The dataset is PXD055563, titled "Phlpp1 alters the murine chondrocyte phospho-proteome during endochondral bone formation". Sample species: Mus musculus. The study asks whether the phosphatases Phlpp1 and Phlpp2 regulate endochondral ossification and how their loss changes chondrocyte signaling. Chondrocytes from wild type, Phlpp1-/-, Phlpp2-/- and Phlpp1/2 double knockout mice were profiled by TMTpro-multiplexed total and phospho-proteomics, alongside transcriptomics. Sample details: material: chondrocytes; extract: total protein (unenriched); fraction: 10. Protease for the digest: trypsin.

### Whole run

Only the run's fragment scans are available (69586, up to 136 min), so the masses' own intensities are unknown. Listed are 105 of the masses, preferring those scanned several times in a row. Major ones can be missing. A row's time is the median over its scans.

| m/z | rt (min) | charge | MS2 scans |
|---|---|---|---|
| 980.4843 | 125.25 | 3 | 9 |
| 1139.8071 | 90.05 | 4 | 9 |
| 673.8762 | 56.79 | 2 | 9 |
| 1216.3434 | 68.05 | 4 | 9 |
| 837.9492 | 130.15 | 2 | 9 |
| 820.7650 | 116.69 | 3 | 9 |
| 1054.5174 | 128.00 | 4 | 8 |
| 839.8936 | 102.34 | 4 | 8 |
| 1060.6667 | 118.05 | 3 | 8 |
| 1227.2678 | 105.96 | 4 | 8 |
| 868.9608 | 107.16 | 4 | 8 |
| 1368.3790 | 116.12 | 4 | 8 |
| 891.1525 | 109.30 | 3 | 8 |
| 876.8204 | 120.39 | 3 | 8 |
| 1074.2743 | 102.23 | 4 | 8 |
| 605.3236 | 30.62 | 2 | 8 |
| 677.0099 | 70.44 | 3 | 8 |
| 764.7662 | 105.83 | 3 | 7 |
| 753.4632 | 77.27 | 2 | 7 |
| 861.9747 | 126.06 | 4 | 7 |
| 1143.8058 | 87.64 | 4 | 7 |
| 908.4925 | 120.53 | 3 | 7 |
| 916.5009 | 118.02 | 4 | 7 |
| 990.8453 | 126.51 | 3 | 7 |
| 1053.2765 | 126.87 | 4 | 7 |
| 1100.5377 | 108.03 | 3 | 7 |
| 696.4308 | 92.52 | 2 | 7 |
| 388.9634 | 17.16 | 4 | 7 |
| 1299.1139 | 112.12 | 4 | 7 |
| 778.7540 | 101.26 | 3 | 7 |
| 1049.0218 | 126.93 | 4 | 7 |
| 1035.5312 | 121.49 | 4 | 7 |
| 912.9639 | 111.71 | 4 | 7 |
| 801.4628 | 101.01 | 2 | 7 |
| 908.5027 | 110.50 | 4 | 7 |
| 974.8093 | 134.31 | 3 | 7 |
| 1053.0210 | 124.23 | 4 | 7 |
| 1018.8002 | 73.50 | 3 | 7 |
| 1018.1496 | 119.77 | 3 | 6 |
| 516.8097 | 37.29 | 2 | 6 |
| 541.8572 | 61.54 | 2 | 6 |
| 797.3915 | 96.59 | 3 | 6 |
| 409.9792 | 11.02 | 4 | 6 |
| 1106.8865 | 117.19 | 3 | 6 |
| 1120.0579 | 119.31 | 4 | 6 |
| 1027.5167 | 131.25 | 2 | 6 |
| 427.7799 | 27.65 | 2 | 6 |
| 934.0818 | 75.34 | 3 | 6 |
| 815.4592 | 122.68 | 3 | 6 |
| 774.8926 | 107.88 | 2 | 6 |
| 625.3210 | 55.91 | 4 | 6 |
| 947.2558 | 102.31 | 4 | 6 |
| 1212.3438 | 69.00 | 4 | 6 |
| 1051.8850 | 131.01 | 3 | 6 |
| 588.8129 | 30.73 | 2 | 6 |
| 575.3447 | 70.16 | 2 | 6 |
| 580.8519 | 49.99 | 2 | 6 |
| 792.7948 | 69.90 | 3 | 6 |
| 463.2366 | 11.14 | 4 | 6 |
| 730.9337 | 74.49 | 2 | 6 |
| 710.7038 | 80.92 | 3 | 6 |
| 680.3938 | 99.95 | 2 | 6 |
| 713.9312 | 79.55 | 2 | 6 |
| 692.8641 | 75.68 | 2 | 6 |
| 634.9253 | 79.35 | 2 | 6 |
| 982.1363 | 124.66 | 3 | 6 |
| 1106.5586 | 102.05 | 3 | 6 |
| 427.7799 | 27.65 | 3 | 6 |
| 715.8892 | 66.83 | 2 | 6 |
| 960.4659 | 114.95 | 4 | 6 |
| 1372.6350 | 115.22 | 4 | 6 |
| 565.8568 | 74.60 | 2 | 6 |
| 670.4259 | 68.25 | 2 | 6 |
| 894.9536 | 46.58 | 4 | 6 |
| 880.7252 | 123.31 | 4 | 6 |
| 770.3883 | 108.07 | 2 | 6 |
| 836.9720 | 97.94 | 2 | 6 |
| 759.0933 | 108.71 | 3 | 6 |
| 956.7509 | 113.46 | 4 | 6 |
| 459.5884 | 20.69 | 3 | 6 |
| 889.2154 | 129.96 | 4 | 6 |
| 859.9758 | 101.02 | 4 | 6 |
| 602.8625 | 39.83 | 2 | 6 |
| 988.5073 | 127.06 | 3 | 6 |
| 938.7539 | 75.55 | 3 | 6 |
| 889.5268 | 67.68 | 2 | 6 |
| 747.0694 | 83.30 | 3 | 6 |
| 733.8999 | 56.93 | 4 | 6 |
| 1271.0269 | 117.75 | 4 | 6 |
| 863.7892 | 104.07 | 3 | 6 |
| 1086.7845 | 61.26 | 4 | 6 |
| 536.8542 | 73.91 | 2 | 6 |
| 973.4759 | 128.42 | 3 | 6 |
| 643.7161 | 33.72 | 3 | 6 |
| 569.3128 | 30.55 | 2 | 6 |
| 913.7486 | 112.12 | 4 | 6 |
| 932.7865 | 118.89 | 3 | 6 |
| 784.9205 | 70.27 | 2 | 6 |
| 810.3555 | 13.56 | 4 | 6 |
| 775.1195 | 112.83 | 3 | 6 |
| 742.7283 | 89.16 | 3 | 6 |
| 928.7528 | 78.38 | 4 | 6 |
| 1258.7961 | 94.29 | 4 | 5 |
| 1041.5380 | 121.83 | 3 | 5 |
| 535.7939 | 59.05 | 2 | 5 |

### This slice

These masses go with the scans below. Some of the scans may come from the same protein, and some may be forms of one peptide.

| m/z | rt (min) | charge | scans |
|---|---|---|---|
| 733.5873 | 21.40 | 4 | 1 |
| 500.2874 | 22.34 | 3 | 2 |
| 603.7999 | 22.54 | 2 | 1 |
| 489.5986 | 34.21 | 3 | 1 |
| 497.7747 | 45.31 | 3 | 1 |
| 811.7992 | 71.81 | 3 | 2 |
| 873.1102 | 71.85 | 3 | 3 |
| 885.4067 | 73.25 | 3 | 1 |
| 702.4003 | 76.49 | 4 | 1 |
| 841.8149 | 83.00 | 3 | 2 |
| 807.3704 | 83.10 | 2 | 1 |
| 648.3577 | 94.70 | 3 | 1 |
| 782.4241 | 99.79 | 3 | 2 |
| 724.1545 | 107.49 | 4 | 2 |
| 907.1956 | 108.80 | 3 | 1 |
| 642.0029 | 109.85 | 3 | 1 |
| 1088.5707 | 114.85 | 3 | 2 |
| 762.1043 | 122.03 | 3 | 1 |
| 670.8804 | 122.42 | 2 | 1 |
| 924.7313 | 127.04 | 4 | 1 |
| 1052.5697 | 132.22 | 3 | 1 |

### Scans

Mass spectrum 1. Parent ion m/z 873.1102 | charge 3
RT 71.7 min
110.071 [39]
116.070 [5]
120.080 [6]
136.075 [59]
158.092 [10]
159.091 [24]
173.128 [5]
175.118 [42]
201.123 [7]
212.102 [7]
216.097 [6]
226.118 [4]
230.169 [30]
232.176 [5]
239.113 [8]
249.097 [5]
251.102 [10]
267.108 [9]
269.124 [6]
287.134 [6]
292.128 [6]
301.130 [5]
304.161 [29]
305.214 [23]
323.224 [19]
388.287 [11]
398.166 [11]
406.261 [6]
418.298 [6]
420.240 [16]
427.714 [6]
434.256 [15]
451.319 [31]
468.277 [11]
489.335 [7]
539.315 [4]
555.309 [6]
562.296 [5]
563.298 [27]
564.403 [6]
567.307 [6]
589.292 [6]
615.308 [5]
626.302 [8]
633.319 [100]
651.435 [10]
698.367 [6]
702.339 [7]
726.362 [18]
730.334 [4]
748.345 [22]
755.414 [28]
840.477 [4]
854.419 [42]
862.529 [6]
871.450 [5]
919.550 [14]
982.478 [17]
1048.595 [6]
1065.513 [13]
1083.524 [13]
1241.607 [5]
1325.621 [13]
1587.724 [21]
Peak labels: y1 (451.32), y2 (564.40), y3 (651.44), y5 (862.53), y6 (919.55), y7 (1048.60), b1 (434.26), b2 (563.30), b3 (726.36), b4 (854.42), b5 (982.48), b6 (1083.52), b6-H2O (1065.51), a1 (406.26), a3 (698.37), internal-GPN (269.12), internal-EGPN (398.17), imm(H) (110.07), imm(Y) (136.08), imm(W) (159.09), cleaved tag (305.21)
Assignment: [TMTpro]-EEYQQTWYHEGPNSLK[TMTpro] [very strong, 99%]
Source protein: U4/U6 small nuclear ribonucleoprotein Prp4 (Prpf4, Q9DAW6)

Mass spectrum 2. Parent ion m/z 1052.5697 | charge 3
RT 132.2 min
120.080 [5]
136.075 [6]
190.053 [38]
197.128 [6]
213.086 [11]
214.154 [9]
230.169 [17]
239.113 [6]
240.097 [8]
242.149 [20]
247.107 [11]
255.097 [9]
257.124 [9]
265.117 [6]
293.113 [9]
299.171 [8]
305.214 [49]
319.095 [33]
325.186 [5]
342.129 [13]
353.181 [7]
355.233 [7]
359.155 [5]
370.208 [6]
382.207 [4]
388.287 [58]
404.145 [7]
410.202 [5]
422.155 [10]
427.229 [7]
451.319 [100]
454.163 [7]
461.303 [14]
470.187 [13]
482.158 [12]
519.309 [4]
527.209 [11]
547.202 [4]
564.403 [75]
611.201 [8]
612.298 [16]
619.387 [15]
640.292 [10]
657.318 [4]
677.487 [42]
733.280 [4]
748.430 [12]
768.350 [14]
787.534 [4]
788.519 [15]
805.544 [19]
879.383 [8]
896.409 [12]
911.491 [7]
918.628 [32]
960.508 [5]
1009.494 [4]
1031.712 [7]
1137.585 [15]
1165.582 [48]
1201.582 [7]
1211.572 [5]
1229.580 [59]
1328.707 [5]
Peak labels: no assignments
Assignment: no confident match

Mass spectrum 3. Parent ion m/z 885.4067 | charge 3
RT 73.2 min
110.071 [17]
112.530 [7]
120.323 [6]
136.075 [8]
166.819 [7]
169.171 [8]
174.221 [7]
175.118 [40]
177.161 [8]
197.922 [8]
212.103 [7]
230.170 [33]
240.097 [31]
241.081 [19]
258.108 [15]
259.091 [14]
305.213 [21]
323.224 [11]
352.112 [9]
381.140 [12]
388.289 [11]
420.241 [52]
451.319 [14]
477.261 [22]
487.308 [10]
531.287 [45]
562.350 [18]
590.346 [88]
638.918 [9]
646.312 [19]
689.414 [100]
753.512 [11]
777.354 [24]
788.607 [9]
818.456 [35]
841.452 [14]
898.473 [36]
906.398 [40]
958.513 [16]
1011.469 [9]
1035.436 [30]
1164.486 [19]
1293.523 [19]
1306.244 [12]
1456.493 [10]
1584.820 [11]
Peak labels: y1 (175.12), y4 (531.29), y5 (646.31), y6 (777.35), y7 (906.40), y8 (1035.44), y9 (1164.49), y10 (1293.52), b1 (420.24), b2 (477.26), b3 (590.35), b4 (689.41), b5 (818.46), b7-H2O (958.51), a3 (562.35), internal-EQ-H2O (240.10), internal-EE-H2O (241.08), internal-EQ (258.11), internal-EE (259.09), cleaved tag (305.21)
Assignment: [TMTpro]-N[Deamidated]GLVEGTEQQEEEEMDEQVR [very strong, 99%]
Source protein: N-alpha-acetyltransferase 30 (Naa30, Q8CES0)

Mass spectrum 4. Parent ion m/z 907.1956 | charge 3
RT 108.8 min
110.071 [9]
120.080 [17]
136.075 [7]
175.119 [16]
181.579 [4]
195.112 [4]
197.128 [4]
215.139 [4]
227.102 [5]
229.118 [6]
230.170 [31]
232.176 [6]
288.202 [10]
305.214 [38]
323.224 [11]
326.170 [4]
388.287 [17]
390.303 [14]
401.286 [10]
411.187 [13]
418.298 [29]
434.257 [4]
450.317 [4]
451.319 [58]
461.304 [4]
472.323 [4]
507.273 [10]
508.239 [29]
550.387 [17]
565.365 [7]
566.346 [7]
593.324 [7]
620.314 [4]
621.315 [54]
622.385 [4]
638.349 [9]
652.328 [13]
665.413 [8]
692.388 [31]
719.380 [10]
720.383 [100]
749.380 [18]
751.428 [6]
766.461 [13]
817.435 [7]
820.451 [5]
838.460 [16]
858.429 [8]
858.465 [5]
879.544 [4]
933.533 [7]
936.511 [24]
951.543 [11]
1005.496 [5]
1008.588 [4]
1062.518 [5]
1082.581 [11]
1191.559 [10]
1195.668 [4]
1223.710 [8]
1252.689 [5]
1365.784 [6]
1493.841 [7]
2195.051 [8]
Peak labels: y1 (451.32), y2 (566.35), y5 (936.51), b1 (418.30), b2 (565.37), b3 (622.39), b4 (751.43), b5 (838.46), b6 (951.54), b7 (1082.58), b8 (1195.67), b9 (1252.69), b5-H2O (820.45), b6-H2O (933.53), a1 (390.30), imm(F) (120.08), cleaved tag (305.21)
Assignment: [TMTpro]-IFGESIMIGVK[TMTpro]PC[Carbamidomethyl]IDK[TMTpro] [very strong, 99%]
Source protein: Nucleoporin NUP35 (Nup35, Q8R4R6)
Another precursor seems to contribute: [TMTpro]-SDNVPPPTDLQFVELTDVK[TMTpro]/3 at m/z 908.16, with b2 (507.27), y2 (550.39), b3 (621.32), y3 (665.41), b4 (720.38), y4 (766.46), b5 (817.44), y5 (879.54), y6 (1008.59)

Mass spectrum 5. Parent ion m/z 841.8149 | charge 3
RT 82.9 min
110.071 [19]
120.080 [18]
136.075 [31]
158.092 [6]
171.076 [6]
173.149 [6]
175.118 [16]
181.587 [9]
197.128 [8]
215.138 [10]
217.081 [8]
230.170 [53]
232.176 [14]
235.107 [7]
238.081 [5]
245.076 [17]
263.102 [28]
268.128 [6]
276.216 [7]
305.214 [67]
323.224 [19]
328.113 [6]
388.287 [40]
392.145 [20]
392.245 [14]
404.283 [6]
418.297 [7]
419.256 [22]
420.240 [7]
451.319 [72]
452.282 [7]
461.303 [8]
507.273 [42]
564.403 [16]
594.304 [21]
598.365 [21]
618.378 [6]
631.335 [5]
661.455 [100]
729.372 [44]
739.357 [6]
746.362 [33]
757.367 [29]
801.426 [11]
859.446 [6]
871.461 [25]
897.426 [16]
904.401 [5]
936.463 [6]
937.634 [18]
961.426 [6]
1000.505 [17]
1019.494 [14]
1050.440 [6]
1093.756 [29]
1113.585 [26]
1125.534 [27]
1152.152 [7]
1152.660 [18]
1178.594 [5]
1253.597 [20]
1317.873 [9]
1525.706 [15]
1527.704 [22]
Peak labels: y1 (451.32), y2 (564.40), y3 (661.46), y4 (1093.76), b1 (392.25), b2 (507.27), b3 (594.30), b4 (757.37), b5 (904.40), b6 (961.43), y6-NH3 (1317.87), b4-H2O (739.36), b6-CH4SO (897.43), b8-CH4SO (1125.53), b9-CH4SO (1253.60), a4 (729.37), imm(Y) (136.08), cleaved tag (305.21)
Assignment: [TMTpro]-SDSYM[Oxidation]GLDQIK[TMTpro]PLK[TMTpro] [very strong, 99%]
Source protein: Translocation protein SEC63 homolog (Sec63, Q8VHE0)

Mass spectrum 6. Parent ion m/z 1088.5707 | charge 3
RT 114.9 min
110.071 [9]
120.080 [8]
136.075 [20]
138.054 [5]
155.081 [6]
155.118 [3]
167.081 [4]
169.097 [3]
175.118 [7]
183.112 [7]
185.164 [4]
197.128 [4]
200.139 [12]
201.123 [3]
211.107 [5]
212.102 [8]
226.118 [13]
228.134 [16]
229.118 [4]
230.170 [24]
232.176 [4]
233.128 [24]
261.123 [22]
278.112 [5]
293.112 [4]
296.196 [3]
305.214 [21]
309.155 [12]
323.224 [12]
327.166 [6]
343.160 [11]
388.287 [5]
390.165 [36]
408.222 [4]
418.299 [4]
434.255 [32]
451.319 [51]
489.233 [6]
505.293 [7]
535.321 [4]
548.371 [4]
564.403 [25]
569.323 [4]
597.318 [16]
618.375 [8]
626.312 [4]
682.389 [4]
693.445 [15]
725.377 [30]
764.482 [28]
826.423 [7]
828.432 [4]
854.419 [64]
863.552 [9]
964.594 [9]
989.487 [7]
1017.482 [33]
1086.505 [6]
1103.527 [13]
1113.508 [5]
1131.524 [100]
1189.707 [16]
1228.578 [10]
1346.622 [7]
Peak labels: y1 (451.32), y2 (564.40), y3 (693.45), y4 (764.48), y5 (863.55), y6 (964.59), y9 (1189.71), b1 (434.26), b2 (597.32), b3 (725.38), b4 (854.42), b5 (1017.48), b6 (1131.52), b7 (1228.58), b6-H2O (1113.51), a2 (569.32), a4 (826.42), a5 (989.49), a6 (1103.53), internal-PG (155.08), internal-TV-H2O (183.11), internal-LN-CO (200.14), internal-TV (201.12), internal-EV-H2O (211.11), internal-NP (212.10), internal-PGA (226.12), internal-LN (228.13), internal-EV (229.12), internal-PY-CO (233.13), internal-PY (261.12), internal-YN (278.11), internal-EY (293.11), internal-PGAT (327.17), internal-NLD (343.16), internal-PYE (390.17), internal-PYEV (489.23), imm(Y) (136.08), cleaved tag (305.21)
Assignment: [TMTpro]-EYQEYNPYEVLNLDPGATVAEIK[TMTpro] [very strong, 99%]
Source protein: Translocation protein SEC63 homolog (Sec63, Q8VHE0)

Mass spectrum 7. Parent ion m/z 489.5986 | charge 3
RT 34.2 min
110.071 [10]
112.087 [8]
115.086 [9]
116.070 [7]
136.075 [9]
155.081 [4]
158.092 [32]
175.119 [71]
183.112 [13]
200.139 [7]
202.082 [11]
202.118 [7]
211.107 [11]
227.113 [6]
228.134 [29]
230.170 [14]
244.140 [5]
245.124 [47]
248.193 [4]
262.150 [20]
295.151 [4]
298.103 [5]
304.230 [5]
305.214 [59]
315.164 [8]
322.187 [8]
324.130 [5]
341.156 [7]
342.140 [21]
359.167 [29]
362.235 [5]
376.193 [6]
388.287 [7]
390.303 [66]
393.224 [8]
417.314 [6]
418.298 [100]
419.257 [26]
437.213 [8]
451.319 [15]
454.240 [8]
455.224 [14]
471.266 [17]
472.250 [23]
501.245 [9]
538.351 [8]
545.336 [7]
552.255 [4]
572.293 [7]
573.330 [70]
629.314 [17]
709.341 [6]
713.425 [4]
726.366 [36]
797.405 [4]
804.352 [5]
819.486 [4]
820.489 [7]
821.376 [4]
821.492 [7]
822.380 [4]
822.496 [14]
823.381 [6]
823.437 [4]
Peak labels: y1 (175.12), y4 (572.29), y5 (629.31), y5++ (315.16), y6 (726.37), y7 (797.41), b1 (362.24), b2 (419.26), b4 (573.33), y1-NH3 (158.09), y2-NH3 (295.15), y6-NH3 (709.34), a4 (545.34), internal-PGPYH (552.26), imm(H) (110.07), imm(R-NH3) (112.09), imm(Y) (136.08), cleaved tag (305.21)
Assignment: [TMTpro]-GGPGPAPGPYHR [very strong, 99%]
Source protein: Serine/threonine-protein phosphatase 1 regulatory subunit 10 (Ppp1r10, Q80W00)

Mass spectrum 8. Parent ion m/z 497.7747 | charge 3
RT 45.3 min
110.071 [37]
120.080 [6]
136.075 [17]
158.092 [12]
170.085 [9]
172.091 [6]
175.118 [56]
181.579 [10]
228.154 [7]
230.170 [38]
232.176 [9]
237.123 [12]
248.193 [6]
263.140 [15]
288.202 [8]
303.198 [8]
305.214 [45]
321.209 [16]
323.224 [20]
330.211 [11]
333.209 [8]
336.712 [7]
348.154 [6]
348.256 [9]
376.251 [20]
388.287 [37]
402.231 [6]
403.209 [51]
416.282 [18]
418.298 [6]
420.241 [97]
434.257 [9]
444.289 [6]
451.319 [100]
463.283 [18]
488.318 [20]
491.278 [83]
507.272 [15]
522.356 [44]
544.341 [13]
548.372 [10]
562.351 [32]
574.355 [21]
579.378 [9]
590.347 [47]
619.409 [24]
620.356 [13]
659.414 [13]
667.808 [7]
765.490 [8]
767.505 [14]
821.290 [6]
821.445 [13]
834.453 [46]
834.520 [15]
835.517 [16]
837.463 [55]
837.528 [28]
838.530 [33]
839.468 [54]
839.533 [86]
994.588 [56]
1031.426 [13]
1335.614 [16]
Peak labels: no assignments
Assignment: unassigned

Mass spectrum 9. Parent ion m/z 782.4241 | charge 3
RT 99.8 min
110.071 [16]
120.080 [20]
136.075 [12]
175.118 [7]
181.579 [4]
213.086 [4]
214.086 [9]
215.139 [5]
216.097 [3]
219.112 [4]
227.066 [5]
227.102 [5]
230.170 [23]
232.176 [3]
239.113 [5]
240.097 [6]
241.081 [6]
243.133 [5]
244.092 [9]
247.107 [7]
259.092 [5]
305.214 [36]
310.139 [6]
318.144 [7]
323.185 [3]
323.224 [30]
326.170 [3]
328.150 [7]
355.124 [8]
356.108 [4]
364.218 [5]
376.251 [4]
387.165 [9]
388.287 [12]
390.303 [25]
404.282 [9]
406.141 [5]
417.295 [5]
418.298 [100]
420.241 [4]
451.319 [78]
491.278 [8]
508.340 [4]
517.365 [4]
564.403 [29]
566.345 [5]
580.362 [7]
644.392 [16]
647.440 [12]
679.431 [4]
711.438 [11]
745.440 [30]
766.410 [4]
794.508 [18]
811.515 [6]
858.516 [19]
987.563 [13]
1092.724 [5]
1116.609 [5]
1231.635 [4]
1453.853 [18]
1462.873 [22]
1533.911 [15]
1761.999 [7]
Peak labels: y1 (451.32), y2 (564.40), y3 (711.44), b1 (418.30), b3 (644.39), b4 (745.44), b5 (858.52), b6 (987.56), b7 (1116.61), b8 (1231.64), y3-CH4SO (647.44), y4-CH4SO (794.51), a1 (390.30), internal-TL (215.14), internal-DQ-CO (216.10), internal-PE (227.10), internal-EE-H2O (241.08), internal-LE (243.13), internal-DQ (244.09), internal-EE (259.09), internal-PET-H2O (310.14), internal-PET (328.15), imm(F) (120.08), cleaved tag (305.21)
Assignment: [TMTpro]-IPETLEEDQQFM[Oxidation]LK[TMTpro] [very strong, 99%]
Source protein: Translocation protein SEC63 homolog (Sec63, Q8VHE0)

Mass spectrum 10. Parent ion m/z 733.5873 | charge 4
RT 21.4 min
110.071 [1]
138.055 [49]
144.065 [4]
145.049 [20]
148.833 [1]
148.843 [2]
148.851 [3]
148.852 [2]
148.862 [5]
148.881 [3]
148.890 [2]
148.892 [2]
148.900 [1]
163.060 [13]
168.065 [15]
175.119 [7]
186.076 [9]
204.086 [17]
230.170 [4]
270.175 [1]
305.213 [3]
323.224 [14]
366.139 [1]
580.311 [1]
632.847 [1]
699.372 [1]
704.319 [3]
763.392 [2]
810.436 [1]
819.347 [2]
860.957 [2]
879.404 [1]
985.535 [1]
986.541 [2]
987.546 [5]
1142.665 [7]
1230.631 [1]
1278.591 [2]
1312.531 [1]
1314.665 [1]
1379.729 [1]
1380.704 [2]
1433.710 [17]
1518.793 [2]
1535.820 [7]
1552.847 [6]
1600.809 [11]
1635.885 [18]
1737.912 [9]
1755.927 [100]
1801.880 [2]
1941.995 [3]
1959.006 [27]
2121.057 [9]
Peak labels: no assignments
Assignment: no reliable match

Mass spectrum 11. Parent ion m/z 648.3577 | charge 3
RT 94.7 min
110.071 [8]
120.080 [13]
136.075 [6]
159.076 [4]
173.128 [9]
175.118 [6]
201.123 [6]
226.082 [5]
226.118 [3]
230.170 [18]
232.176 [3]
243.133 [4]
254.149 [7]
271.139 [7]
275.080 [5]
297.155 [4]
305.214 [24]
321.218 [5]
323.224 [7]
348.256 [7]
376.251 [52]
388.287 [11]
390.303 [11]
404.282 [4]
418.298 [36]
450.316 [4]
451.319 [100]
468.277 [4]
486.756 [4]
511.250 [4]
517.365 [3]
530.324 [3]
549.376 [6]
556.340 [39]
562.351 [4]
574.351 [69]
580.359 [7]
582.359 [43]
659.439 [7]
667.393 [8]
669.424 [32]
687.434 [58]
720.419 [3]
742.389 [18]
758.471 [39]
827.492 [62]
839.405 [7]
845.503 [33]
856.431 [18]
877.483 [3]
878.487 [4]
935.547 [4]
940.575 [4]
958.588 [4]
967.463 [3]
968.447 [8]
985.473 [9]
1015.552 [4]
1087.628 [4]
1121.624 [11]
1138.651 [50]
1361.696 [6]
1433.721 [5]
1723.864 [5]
Peak labels: y1 (451.32), y2 (582.36), y3 (742.39), y4 (856.43), y5 (985.47), b1 (376.25), b3 (574.35), b4 (687.43), b5 (758.47), b6 (845.50), b7 (958.59), b8 (1087.63), b10 (1361.70), y4-NH3 (839.41), y5-H2O (967.46), y5-NH3 (968.45), b3-H2O (556.34), b4-H2O (669.42), b6-H2O (827.49), b7-H2O (940.58), a1 (348.26), a4 (659.44), internal-AS (159.08), internal-SL-CO (173.13), internal-SL (201.12), internal-LE (243.13), internal-NC[Carbamidomethyl] (275.08), cleaved tag (305.21)
Assignment: [TMTpro]-APTLASLENC[Carbamidomethyl]MK[TMTpro] [very strong, 99%]
Source protein: Translocation protein SEC63 homolog (Sec63, Q8VHE0)

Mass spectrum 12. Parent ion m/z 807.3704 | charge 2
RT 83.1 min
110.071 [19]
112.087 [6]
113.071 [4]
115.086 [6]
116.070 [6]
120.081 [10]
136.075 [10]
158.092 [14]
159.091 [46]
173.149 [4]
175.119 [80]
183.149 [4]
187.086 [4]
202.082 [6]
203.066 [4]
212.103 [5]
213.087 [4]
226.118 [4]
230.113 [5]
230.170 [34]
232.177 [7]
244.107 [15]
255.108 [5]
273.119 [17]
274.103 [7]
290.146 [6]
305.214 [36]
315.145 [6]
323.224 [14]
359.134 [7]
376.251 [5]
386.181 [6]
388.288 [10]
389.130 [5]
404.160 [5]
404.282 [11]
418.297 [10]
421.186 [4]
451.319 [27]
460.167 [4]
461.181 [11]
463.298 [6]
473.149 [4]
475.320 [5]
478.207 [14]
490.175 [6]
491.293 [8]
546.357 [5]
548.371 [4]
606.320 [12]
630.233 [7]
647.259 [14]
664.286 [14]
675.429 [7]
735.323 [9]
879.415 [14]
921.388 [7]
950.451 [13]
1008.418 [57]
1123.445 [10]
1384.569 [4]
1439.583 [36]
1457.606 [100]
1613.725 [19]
Peak labels: y1 (175.12), y2 (290.15), y3 (421.19), y4 (478.21), y5 (664.29), y6 (735.32), y8 (921.39), y9 (1008.42), y10 (1123.45), b1 (491.29), b2 (606.32), b5 (879.42), b6 (950.45), y1-NH3 (158.09), y2-NH3 (273.12), y3-NH3 (404.16), y4-NH3 (461.18), y5-NH3 (647.26), a1 (463.30), precursor (1613.73), internal-DS (203.07), internal-WG (244.11), internal-SDA (274.10), internal-AWG (315.15), internal-AAWG (386.18), internal-DSDA (389.13), internal-WGMD (490.18), imm(R-NH3) (112.09), imm(W) (159.09), cleaved tag (305.21)
Assignment: [TMTpro]-WDSDAAWGMDR [very strong, 99%]
Source protein: ADP-ribosylation factor GTPase-activating protein 2 (Arfgap2, Q99K28)

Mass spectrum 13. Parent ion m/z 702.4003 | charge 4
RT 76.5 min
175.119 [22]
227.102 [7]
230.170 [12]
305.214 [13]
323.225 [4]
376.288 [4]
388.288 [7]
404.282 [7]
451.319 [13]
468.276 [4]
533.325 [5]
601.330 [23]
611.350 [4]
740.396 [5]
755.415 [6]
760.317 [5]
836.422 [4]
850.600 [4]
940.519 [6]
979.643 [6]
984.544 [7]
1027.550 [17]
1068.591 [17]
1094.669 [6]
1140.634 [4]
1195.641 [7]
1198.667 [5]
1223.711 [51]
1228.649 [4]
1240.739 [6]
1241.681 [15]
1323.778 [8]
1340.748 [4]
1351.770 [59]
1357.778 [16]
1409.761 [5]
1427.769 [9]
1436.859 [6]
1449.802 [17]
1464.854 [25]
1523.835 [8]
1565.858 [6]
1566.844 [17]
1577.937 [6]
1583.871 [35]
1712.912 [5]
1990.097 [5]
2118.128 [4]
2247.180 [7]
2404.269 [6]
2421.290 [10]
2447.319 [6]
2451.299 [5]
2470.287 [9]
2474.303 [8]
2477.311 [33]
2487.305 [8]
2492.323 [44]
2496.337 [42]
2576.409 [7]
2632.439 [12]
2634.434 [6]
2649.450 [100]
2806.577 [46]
Peak labels: y1 (175.12), y5 (601.33), y12 (1357.78), y14 (1583.87), y15 (1712.91), b1 (404.28), b2 (533.33), b4 (1094.67), b5 (1223.71), b7 (1449.80), y8-NH3 (940.52), y9-NH3 (1027.55), y10-NH3 (1140.63), y11-NH3 (1241.68), y12-NH3 (1340.75), y14-H2O (1565.86), y14-NH3 (1566.84), a1 (376.29), precursor (2806.58), cleaved tag (305.21)
Assignment: [TMTpro]-VEEK[TMTpro]EPEVTISSIRPISER [strong, 90%]
Source protein: ADP-ribosylation factor GTPase-activating protein 2 (Arfgap2, Q99K28)
Another precursor seems to contribute: [TMTpro]-K[TMTpro]LEEDQIIMEDQNC[Carbamidomethyl]K[TMTpro]/4 at m/z 702.13, with y1 (451.32), y2 (611.35), b2 (850.60), b3 (979.64), b6 (1351.77), b7 (1464.85), b8 (1577.94)

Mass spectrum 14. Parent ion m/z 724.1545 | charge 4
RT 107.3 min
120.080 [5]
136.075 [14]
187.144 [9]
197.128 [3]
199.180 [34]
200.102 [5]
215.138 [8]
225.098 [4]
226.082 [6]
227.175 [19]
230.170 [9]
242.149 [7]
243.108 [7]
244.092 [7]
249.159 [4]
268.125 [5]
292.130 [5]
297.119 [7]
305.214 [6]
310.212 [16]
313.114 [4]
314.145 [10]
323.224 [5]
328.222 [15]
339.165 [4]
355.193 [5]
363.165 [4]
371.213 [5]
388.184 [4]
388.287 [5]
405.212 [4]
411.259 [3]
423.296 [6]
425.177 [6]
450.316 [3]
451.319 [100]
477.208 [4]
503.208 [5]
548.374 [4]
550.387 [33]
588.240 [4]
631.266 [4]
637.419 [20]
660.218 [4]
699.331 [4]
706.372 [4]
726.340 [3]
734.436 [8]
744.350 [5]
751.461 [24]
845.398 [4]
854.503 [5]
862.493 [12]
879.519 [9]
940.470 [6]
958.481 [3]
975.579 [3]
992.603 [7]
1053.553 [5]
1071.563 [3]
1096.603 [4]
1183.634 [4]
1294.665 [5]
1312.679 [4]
Peak labels: y1 (451.32), y2 (550.39), y3 (637.42), y4 (751.46), y5 (879.52), y6 (992.60), b2 (227.18), b3 (328.22), b10 (1071.56), y5-NH3 (862.49), y6-NH3 (975.58), b3-H2O (310.21), b4-H2O (423.30), b10-H2O (1053.55), a2 (199.18), internal-IT-CO (187.14), internal-IT-H2O (197.13), internal-AQ (200.10), internal-IT (215.14), internal-QI (242.15), internal-QN (243.11), internal-QD (244.09), internal-QY (292.13), internal-QNA (314.15), internal-AQY (363.17), internal-TGTQ (388.18), internal-QYL (405.21), internal-NAQY (477.21), imm(Y) (136.08), cleaved tag (305.21)
Assignment: IITITGTQDQIQNAQYLLQNSVK[TMTpro] [strong, 90%]
Source protein: Heterogeneous nuclear ribonucleoprotein K (Hnrnpk, P61979)

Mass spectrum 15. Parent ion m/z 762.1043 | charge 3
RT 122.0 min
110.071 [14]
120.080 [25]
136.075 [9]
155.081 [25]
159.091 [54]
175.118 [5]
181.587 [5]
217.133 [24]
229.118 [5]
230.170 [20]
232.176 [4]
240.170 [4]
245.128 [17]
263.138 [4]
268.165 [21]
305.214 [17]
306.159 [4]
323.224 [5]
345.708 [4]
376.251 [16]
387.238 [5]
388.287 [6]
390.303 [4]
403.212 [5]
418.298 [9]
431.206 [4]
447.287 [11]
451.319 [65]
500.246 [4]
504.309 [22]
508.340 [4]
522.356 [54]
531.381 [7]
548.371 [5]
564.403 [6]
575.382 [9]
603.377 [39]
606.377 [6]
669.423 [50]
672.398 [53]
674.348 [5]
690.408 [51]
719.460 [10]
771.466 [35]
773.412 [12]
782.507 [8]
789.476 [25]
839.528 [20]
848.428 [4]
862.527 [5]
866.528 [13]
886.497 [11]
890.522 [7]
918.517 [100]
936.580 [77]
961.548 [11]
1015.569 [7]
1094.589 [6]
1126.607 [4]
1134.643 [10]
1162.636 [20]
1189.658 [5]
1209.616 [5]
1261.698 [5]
Peak labels: y1 (451.32), y2 (522.36), y3 (669.42), y4 (782.51), y5 (839.53), y6 (936.58), b1 (376.25), b2 (447.29), b3 (504.31), b4 (603.38), b5 (690.41), b6 (789.48), b7 (918.52), b8 (1015.57), b9 (1162.64), b5-H2O (672.40), b6-H2O (771.47), a4 (575.38), a7 (890.52), a9 (1134.64), internal-PG (155.08), internal-PF-CO (217.13), internal-VE (229.12), internal-PF (245.13), internal-PGL (268.17), internal-PFW (431.21), imm(F) (120.08), imm(W) (159.09), cleaved tag (305.21)
Assignment: [TMTpro]-AAGVSVEPFWPGLFAK[TMTpro] [very strong, 99%]
Source protein: Large ribosomal subunit protein P1 (Rplp1, P47955)
Another precursor seems to contribute: [TMTpro]-TLSIFMEYMPGGSIK[TMTpro]/3 at m/z 761.42, with y2 (564.40), b3 (606.38), b4 (719.46), y6 (862.53), b5 (866.53), b7 (1126.61)

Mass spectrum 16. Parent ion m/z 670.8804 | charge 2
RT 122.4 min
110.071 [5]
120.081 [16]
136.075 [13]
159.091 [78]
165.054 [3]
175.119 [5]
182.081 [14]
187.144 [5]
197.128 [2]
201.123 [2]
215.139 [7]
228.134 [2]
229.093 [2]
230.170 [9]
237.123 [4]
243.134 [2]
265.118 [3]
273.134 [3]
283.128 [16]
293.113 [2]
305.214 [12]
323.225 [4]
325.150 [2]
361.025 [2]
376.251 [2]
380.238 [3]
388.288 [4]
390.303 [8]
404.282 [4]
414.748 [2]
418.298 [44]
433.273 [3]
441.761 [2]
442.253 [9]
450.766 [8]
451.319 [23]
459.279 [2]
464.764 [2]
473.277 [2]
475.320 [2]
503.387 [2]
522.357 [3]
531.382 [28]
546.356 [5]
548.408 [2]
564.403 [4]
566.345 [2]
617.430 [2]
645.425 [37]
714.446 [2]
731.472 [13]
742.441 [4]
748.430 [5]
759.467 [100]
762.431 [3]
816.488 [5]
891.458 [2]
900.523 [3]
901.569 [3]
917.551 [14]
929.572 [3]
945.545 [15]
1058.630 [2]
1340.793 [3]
Peak labels: y1 (182.08), y2 (283.13), b1 (418.30), b2 (531.38), b3 (645.43), b4 (759.47), b5 (945.55), b6 (1058.63), y2-H2O (265.12), b4-NH3 (742.44), a1 (390.30), a2 (503.39), a3 (617.43), a4 (731.47), a5 (917.55), internal-LT-CO (187.14), internal-LT-H2O (197.13), internal-LT (215.14), internal-LN (228.13), internal-NN (229.09), imm(Y) (136.08), imm(W) (159.09), cleaved tag (305.21)
Assignment: [TMTpro]-LLNNWLTY [very strong, 99%]
Source protein: Serine/threonine-protein phosphatase 1 regulatory subunit 10 (Ppp1r10, Q80W00)

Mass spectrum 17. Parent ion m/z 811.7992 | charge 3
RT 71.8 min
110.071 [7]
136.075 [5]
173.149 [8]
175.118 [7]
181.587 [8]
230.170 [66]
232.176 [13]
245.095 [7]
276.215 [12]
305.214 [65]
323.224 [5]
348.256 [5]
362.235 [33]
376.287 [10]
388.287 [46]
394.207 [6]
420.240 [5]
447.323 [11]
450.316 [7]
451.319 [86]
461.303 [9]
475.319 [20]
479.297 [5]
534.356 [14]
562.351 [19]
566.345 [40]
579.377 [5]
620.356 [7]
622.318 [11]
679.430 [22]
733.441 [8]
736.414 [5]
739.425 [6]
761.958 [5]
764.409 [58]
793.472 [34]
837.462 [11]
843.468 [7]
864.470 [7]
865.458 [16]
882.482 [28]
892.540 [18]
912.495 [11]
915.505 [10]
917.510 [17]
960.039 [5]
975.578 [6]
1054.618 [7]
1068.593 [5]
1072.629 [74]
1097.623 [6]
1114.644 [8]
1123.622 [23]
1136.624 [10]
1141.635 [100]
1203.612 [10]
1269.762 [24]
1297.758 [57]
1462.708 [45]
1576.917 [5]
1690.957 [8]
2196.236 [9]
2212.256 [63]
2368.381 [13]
Peak labels: y1 (451.32), y2 (566.35), y3 (679.43), y4 (793.47), y5 (892.54), y7 (1136.62), b1 (362.24), b2 (475.32), b3 (562.35), b5 (764.41), b6 (865.46), b7 (1297.76), y6-CH4SO (975.58), y7-CH4SO (1072.63), b10-CH4SO (1576.92), b11-CH4SO (1690.96), a2 (447.32), a3 (534.36), a5 (736.41), a6 (837.46), a7 (1269.76), cleaved tag (305.21)
Assignment: [TMTpro]-GLSSDTK[TMTpro]PM[Oxidation]VNLDK[TMTpro] [very strong, 99%]
Source protein: SAP domain-containing ribonucleoprotein (Sarnp, Q9D1J3)

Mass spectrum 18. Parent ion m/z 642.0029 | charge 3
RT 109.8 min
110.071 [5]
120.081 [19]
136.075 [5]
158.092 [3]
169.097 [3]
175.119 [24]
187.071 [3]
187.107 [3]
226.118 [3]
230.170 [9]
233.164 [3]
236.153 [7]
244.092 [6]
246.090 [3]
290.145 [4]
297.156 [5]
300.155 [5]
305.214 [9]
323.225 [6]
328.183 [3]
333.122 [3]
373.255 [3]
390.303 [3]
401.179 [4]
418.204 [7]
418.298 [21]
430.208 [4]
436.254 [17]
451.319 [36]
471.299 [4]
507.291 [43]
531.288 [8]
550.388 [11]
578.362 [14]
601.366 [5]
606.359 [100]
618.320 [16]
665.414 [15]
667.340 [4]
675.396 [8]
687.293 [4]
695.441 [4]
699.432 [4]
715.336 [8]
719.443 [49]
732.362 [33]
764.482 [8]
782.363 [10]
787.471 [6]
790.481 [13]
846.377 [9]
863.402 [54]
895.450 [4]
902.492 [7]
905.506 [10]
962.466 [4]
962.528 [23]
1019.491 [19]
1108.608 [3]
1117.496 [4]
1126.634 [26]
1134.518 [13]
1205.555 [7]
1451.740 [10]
Peak labels: y1 (175.12), y2 (290.15), y3 (418.20), y4 (531.29), y5 (618.32), y6 (732.36), y7 (863.40), y8 (962.47), y9 (1019.49), y10 (1134.52), y11 (1205.56), b1 (436.25), b2 (507.29), b3 (606.36), b4 (719.44), b5 (790.48), b6 (905.51), b7 (962.53), y1-NH3 (158.09), y3-NH3 (401.18), y6-NH3 (715.34), y7-NH3 (846.38), y10-NH3 (1117.50), a3 (578.36), internal-AN[Deamidated] (187.07), internal-QD (244.09), internal-MN (246.09), internal-LAN[Deamidated] (300.16), internal-MNS (333.12), cleaved tag (305.21)
Assignment: [TMTpro]-MAVLAN[Deamidated]GVMNSLQDR [very strong, 99%]
Source protein: ADP-ribosylation factor GTPase-activating protein 2 (Arfgap2, Q99K28)

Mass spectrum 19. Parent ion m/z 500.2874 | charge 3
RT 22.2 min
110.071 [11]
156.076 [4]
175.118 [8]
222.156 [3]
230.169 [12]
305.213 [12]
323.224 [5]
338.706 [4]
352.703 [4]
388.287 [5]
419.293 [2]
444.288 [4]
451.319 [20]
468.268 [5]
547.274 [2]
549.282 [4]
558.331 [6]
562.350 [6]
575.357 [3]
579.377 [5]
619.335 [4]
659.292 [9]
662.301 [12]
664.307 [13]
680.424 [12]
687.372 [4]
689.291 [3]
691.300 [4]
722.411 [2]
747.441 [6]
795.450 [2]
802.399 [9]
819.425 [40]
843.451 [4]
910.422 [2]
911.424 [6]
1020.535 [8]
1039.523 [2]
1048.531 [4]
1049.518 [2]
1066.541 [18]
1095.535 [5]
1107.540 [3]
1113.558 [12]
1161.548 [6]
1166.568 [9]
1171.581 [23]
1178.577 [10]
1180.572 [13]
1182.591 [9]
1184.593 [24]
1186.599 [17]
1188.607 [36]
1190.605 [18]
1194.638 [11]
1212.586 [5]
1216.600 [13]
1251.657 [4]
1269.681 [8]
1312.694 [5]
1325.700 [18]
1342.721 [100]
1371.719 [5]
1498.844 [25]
Peak labels: y1 (451.32), y2 (579.38), y3 (680.42), y4 (795.45), b2 (575.36), b3++ (352.70), b4 (819.43), b6 (1048.53), y2-NH3 (562.35), b2-NH3 (558.33), b3-NH3 (687.37), b4-NH3 (802.40), a6 (1020.54), precursor (1498.84), cleaved tag (305.21)
Assignment: [TMTpro]-RNEDTQK[TMTpro] [very strong, 99%]
Source protein: Biorientation of chromosomes in cell division protein 1-like 1 (Bod1l, E9Q6J5)

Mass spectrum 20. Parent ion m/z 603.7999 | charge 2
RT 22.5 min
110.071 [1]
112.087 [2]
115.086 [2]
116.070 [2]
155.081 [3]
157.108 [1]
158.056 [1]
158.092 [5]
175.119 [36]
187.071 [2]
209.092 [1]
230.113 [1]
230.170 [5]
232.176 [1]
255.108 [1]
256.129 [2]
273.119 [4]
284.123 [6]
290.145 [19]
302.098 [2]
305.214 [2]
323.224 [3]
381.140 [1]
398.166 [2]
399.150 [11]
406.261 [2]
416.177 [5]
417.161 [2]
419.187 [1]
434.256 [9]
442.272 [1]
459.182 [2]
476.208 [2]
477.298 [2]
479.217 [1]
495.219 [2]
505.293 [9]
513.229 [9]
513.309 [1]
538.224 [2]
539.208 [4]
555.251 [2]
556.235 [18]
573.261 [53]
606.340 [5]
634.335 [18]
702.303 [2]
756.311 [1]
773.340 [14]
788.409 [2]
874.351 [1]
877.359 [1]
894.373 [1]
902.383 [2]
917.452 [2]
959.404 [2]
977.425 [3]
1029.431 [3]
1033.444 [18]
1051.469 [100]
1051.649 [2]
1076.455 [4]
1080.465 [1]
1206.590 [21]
Peak labels: y1 (175.12), y2 (290.15), y3 (419.19), y4 (476.21), y5 (573.26), y6 (702.30), y7 (773.34), b1 (434.26), b2 (505.29), b3 (634.34), b5 (788.41), b6 (917.45), y1-H2O (157.11), y1-NH3 (158.09), y2-NH3 (273.12), y4-NH3 (459.18), y5-H2O (555.25), y5-NH3 (556.24), y7-NH3 (756.31), a1 (406.26), a2 (477.30), a3 (606.34), precursor (1206.59), internal-PG (155.08), internal-GE (187.07), internal-EPG (284.12), internal-GED (302.10), internal-PGED (399.15), imm(R-NH3) (112.09), cleaved tag (305.21)
Assignment: [TMTpro]-EAEPGEDR [very strong, 99%]
Source protein: N-alpha-acetyltransferase 30 (Naa30, Q8CES0)

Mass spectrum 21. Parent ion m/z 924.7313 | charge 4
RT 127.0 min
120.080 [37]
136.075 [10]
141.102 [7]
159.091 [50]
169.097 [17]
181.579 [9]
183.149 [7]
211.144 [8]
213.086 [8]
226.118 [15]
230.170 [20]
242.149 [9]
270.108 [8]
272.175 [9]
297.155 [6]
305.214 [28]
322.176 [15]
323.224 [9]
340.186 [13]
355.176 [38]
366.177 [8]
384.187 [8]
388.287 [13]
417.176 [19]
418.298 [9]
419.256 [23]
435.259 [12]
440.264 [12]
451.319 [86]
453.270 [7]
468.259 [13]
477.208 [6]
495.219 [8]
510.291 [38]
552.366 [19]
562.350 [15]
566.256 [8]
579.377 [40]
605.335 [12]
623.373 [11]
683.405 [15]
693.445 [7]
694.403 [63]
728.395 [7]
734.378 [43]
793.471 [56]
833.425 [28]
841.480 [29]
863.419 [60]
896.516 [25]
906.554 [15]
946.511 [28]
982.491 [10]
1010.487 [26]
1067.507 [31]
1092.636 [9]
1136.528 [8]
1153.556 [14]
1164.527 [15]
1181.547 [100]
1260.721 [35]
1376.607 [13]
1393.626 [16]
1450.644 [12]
Peak labels: y1 (451.32), y2 (579.38), y3 (694.40), y4 (793.47), y5 (906.55), y6 (1092.64), y8 (1260.72), b1 (419.26), b2 (605.34), b3 (734.38), b4 (863.42), b5 (1010.49), b6 (1067.51), b7 (1181.55), b9 (1393.63), b10 (1450.64), y2-NH3 (562.35), b7-NH3 (1164.53), b9-NH3 (1376.61), a5 (982.49), a7 (1153.56), internal-PA-CO (141.10), internal-PA (169.10), internal-LP-CO (183.15), internal-LP (211.14), internal-PD (213.09), internal-PQ (226.12), internal-GIA (242.15), internal-PDG (270.11), internal-PQA (297.16), internal-PAW (355.18), internal-LPAW (468.26), internal-PDGPQ (495.22), internal-PDGPQA (566.26), imm(F) (120.08), imm(W) (159.09), cleaved tag (305.21)
Assignment: [TMTpro]-NWEEFGNPDGPQATSFGIALPAWIVDQK[TMTpro] [very strong, 99%]
Source protein: Translocation protein SEC63 homolog (Sec63, Q8VHE0)

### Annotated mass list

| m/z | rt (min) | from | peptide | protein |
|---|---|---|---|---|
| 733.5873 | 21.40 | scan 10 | unknown | - |
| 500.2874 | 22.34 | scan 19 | [TMTpro]-RNEDTQK[TMTpro] | Bod1l |
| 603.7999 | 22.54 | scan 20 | [TMTpro]-EAEPGEDR | Naa30 |
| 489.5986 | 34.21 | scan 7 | [TMTpro]-GGPGPAPGPYHR | Ppp1r10 |
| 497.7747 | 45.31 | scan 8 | unknown | - |
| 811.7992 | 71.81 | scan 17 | [TMTpro]-GLSSDTK[TMTpro]PM[Oxidation]VNLDK[TMTpro] | Sarnp |
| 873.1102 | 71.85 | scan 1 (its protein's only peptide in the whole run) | [TMTpro]-EEYQQTWYHEGPNSLK[TMTpro] | Prpf4 (rests on one peptide) |
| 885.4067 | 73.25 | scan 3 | [TMTpro]-N[Deamidated]GLVEGTEQQEEEEMDEQVR | Naa30 |
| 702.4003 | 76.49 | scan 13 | [TMTpro]-VEEK[TMTpro]EPEVTISSIRPISER | Arfgap2 |
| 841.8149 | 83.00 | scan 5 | [TMTpro]-SDSYM[Oxidation]GLDQIK[TMTpro]PLK[TMTpro] | Sec63 |
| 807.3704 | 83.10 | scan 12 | [TMTpro]-WDSDAAWGMDR | Arfgap2 |
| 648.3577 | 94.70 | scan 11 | [TMTpro]-APTLASLENC[Carbamidomethyl]MK[TMTpro] | Sec63 |
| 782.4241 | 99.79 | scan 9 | [TMTpro]-IPETLEEDQQFM[Oxidation]LK[TMTpro] | Sec63 |
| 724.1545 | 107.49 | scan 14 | IITITGTQDQIQNAQYLLQNSVK[TMTpro] | Hnrnpk |
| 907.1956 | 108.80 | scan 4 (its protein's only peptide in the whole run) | [TMTpro]-IFGESIMIGVK[TMTpro]PC[Carbamidomethyl]IDK[TMTpro] | Nup35 (rests on one peptide) |
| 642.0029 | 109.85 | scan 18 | [TMTpro]-MAVLAN[Deamidated]GVMNSLQDR | Arfgap2 |
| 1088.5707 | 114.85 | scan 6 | [TMTpro]-EYQEYNPYEVLNLDPGATVAEIK[TMTpro] | Sec63 |
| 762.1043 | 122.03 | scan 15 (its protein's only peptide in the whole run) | [TMTpro]-AAGVSVEPFWPGLFAK[TMTpro] | Rplp1 (rests on one peptide) |
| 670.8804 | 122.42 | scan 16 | [TMTpro]-LLNNWLTY | Ppp1r10 |
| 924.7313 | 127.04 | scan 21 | [TMTpro]-NWEEFGNPDGPQATSFGIALPAWIVDQK[TMTpro] | Sec63 |
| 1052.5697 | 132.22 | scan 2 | unknown | - |

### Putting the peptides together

- Scans 3 and 20: 2 peptides of N-alpha-acetyltransferase 30 (Naa30, Q8CES0). These scans cover residues 168-187 and 206-213 of its 364 residues.
- Scans 5, 6, 9, 11 and 21: 5 peptides of Translocation protein SEC63 homolog (Sec63, Q8VHE0). These scans cover residues 99-121, 160-187, 314-327, 357-368 and 700-713 of its 760 residues.
- Scans 7 and 16: 2 peptides of Serine/threonine-protein phosphatase 1 regulatory subunit 10 (Ppp1r10, Q80W00). These scans cover residues 74-81 and 694-705 of its 888 residues.
- Scans 12, 13 and 18: 3 peptides of ADP-ribosylation factor GTPase-activating protein 2 (Arfgap2, Q99K28). These scans cover residues 372-401 and 502-516 of its 520 residues.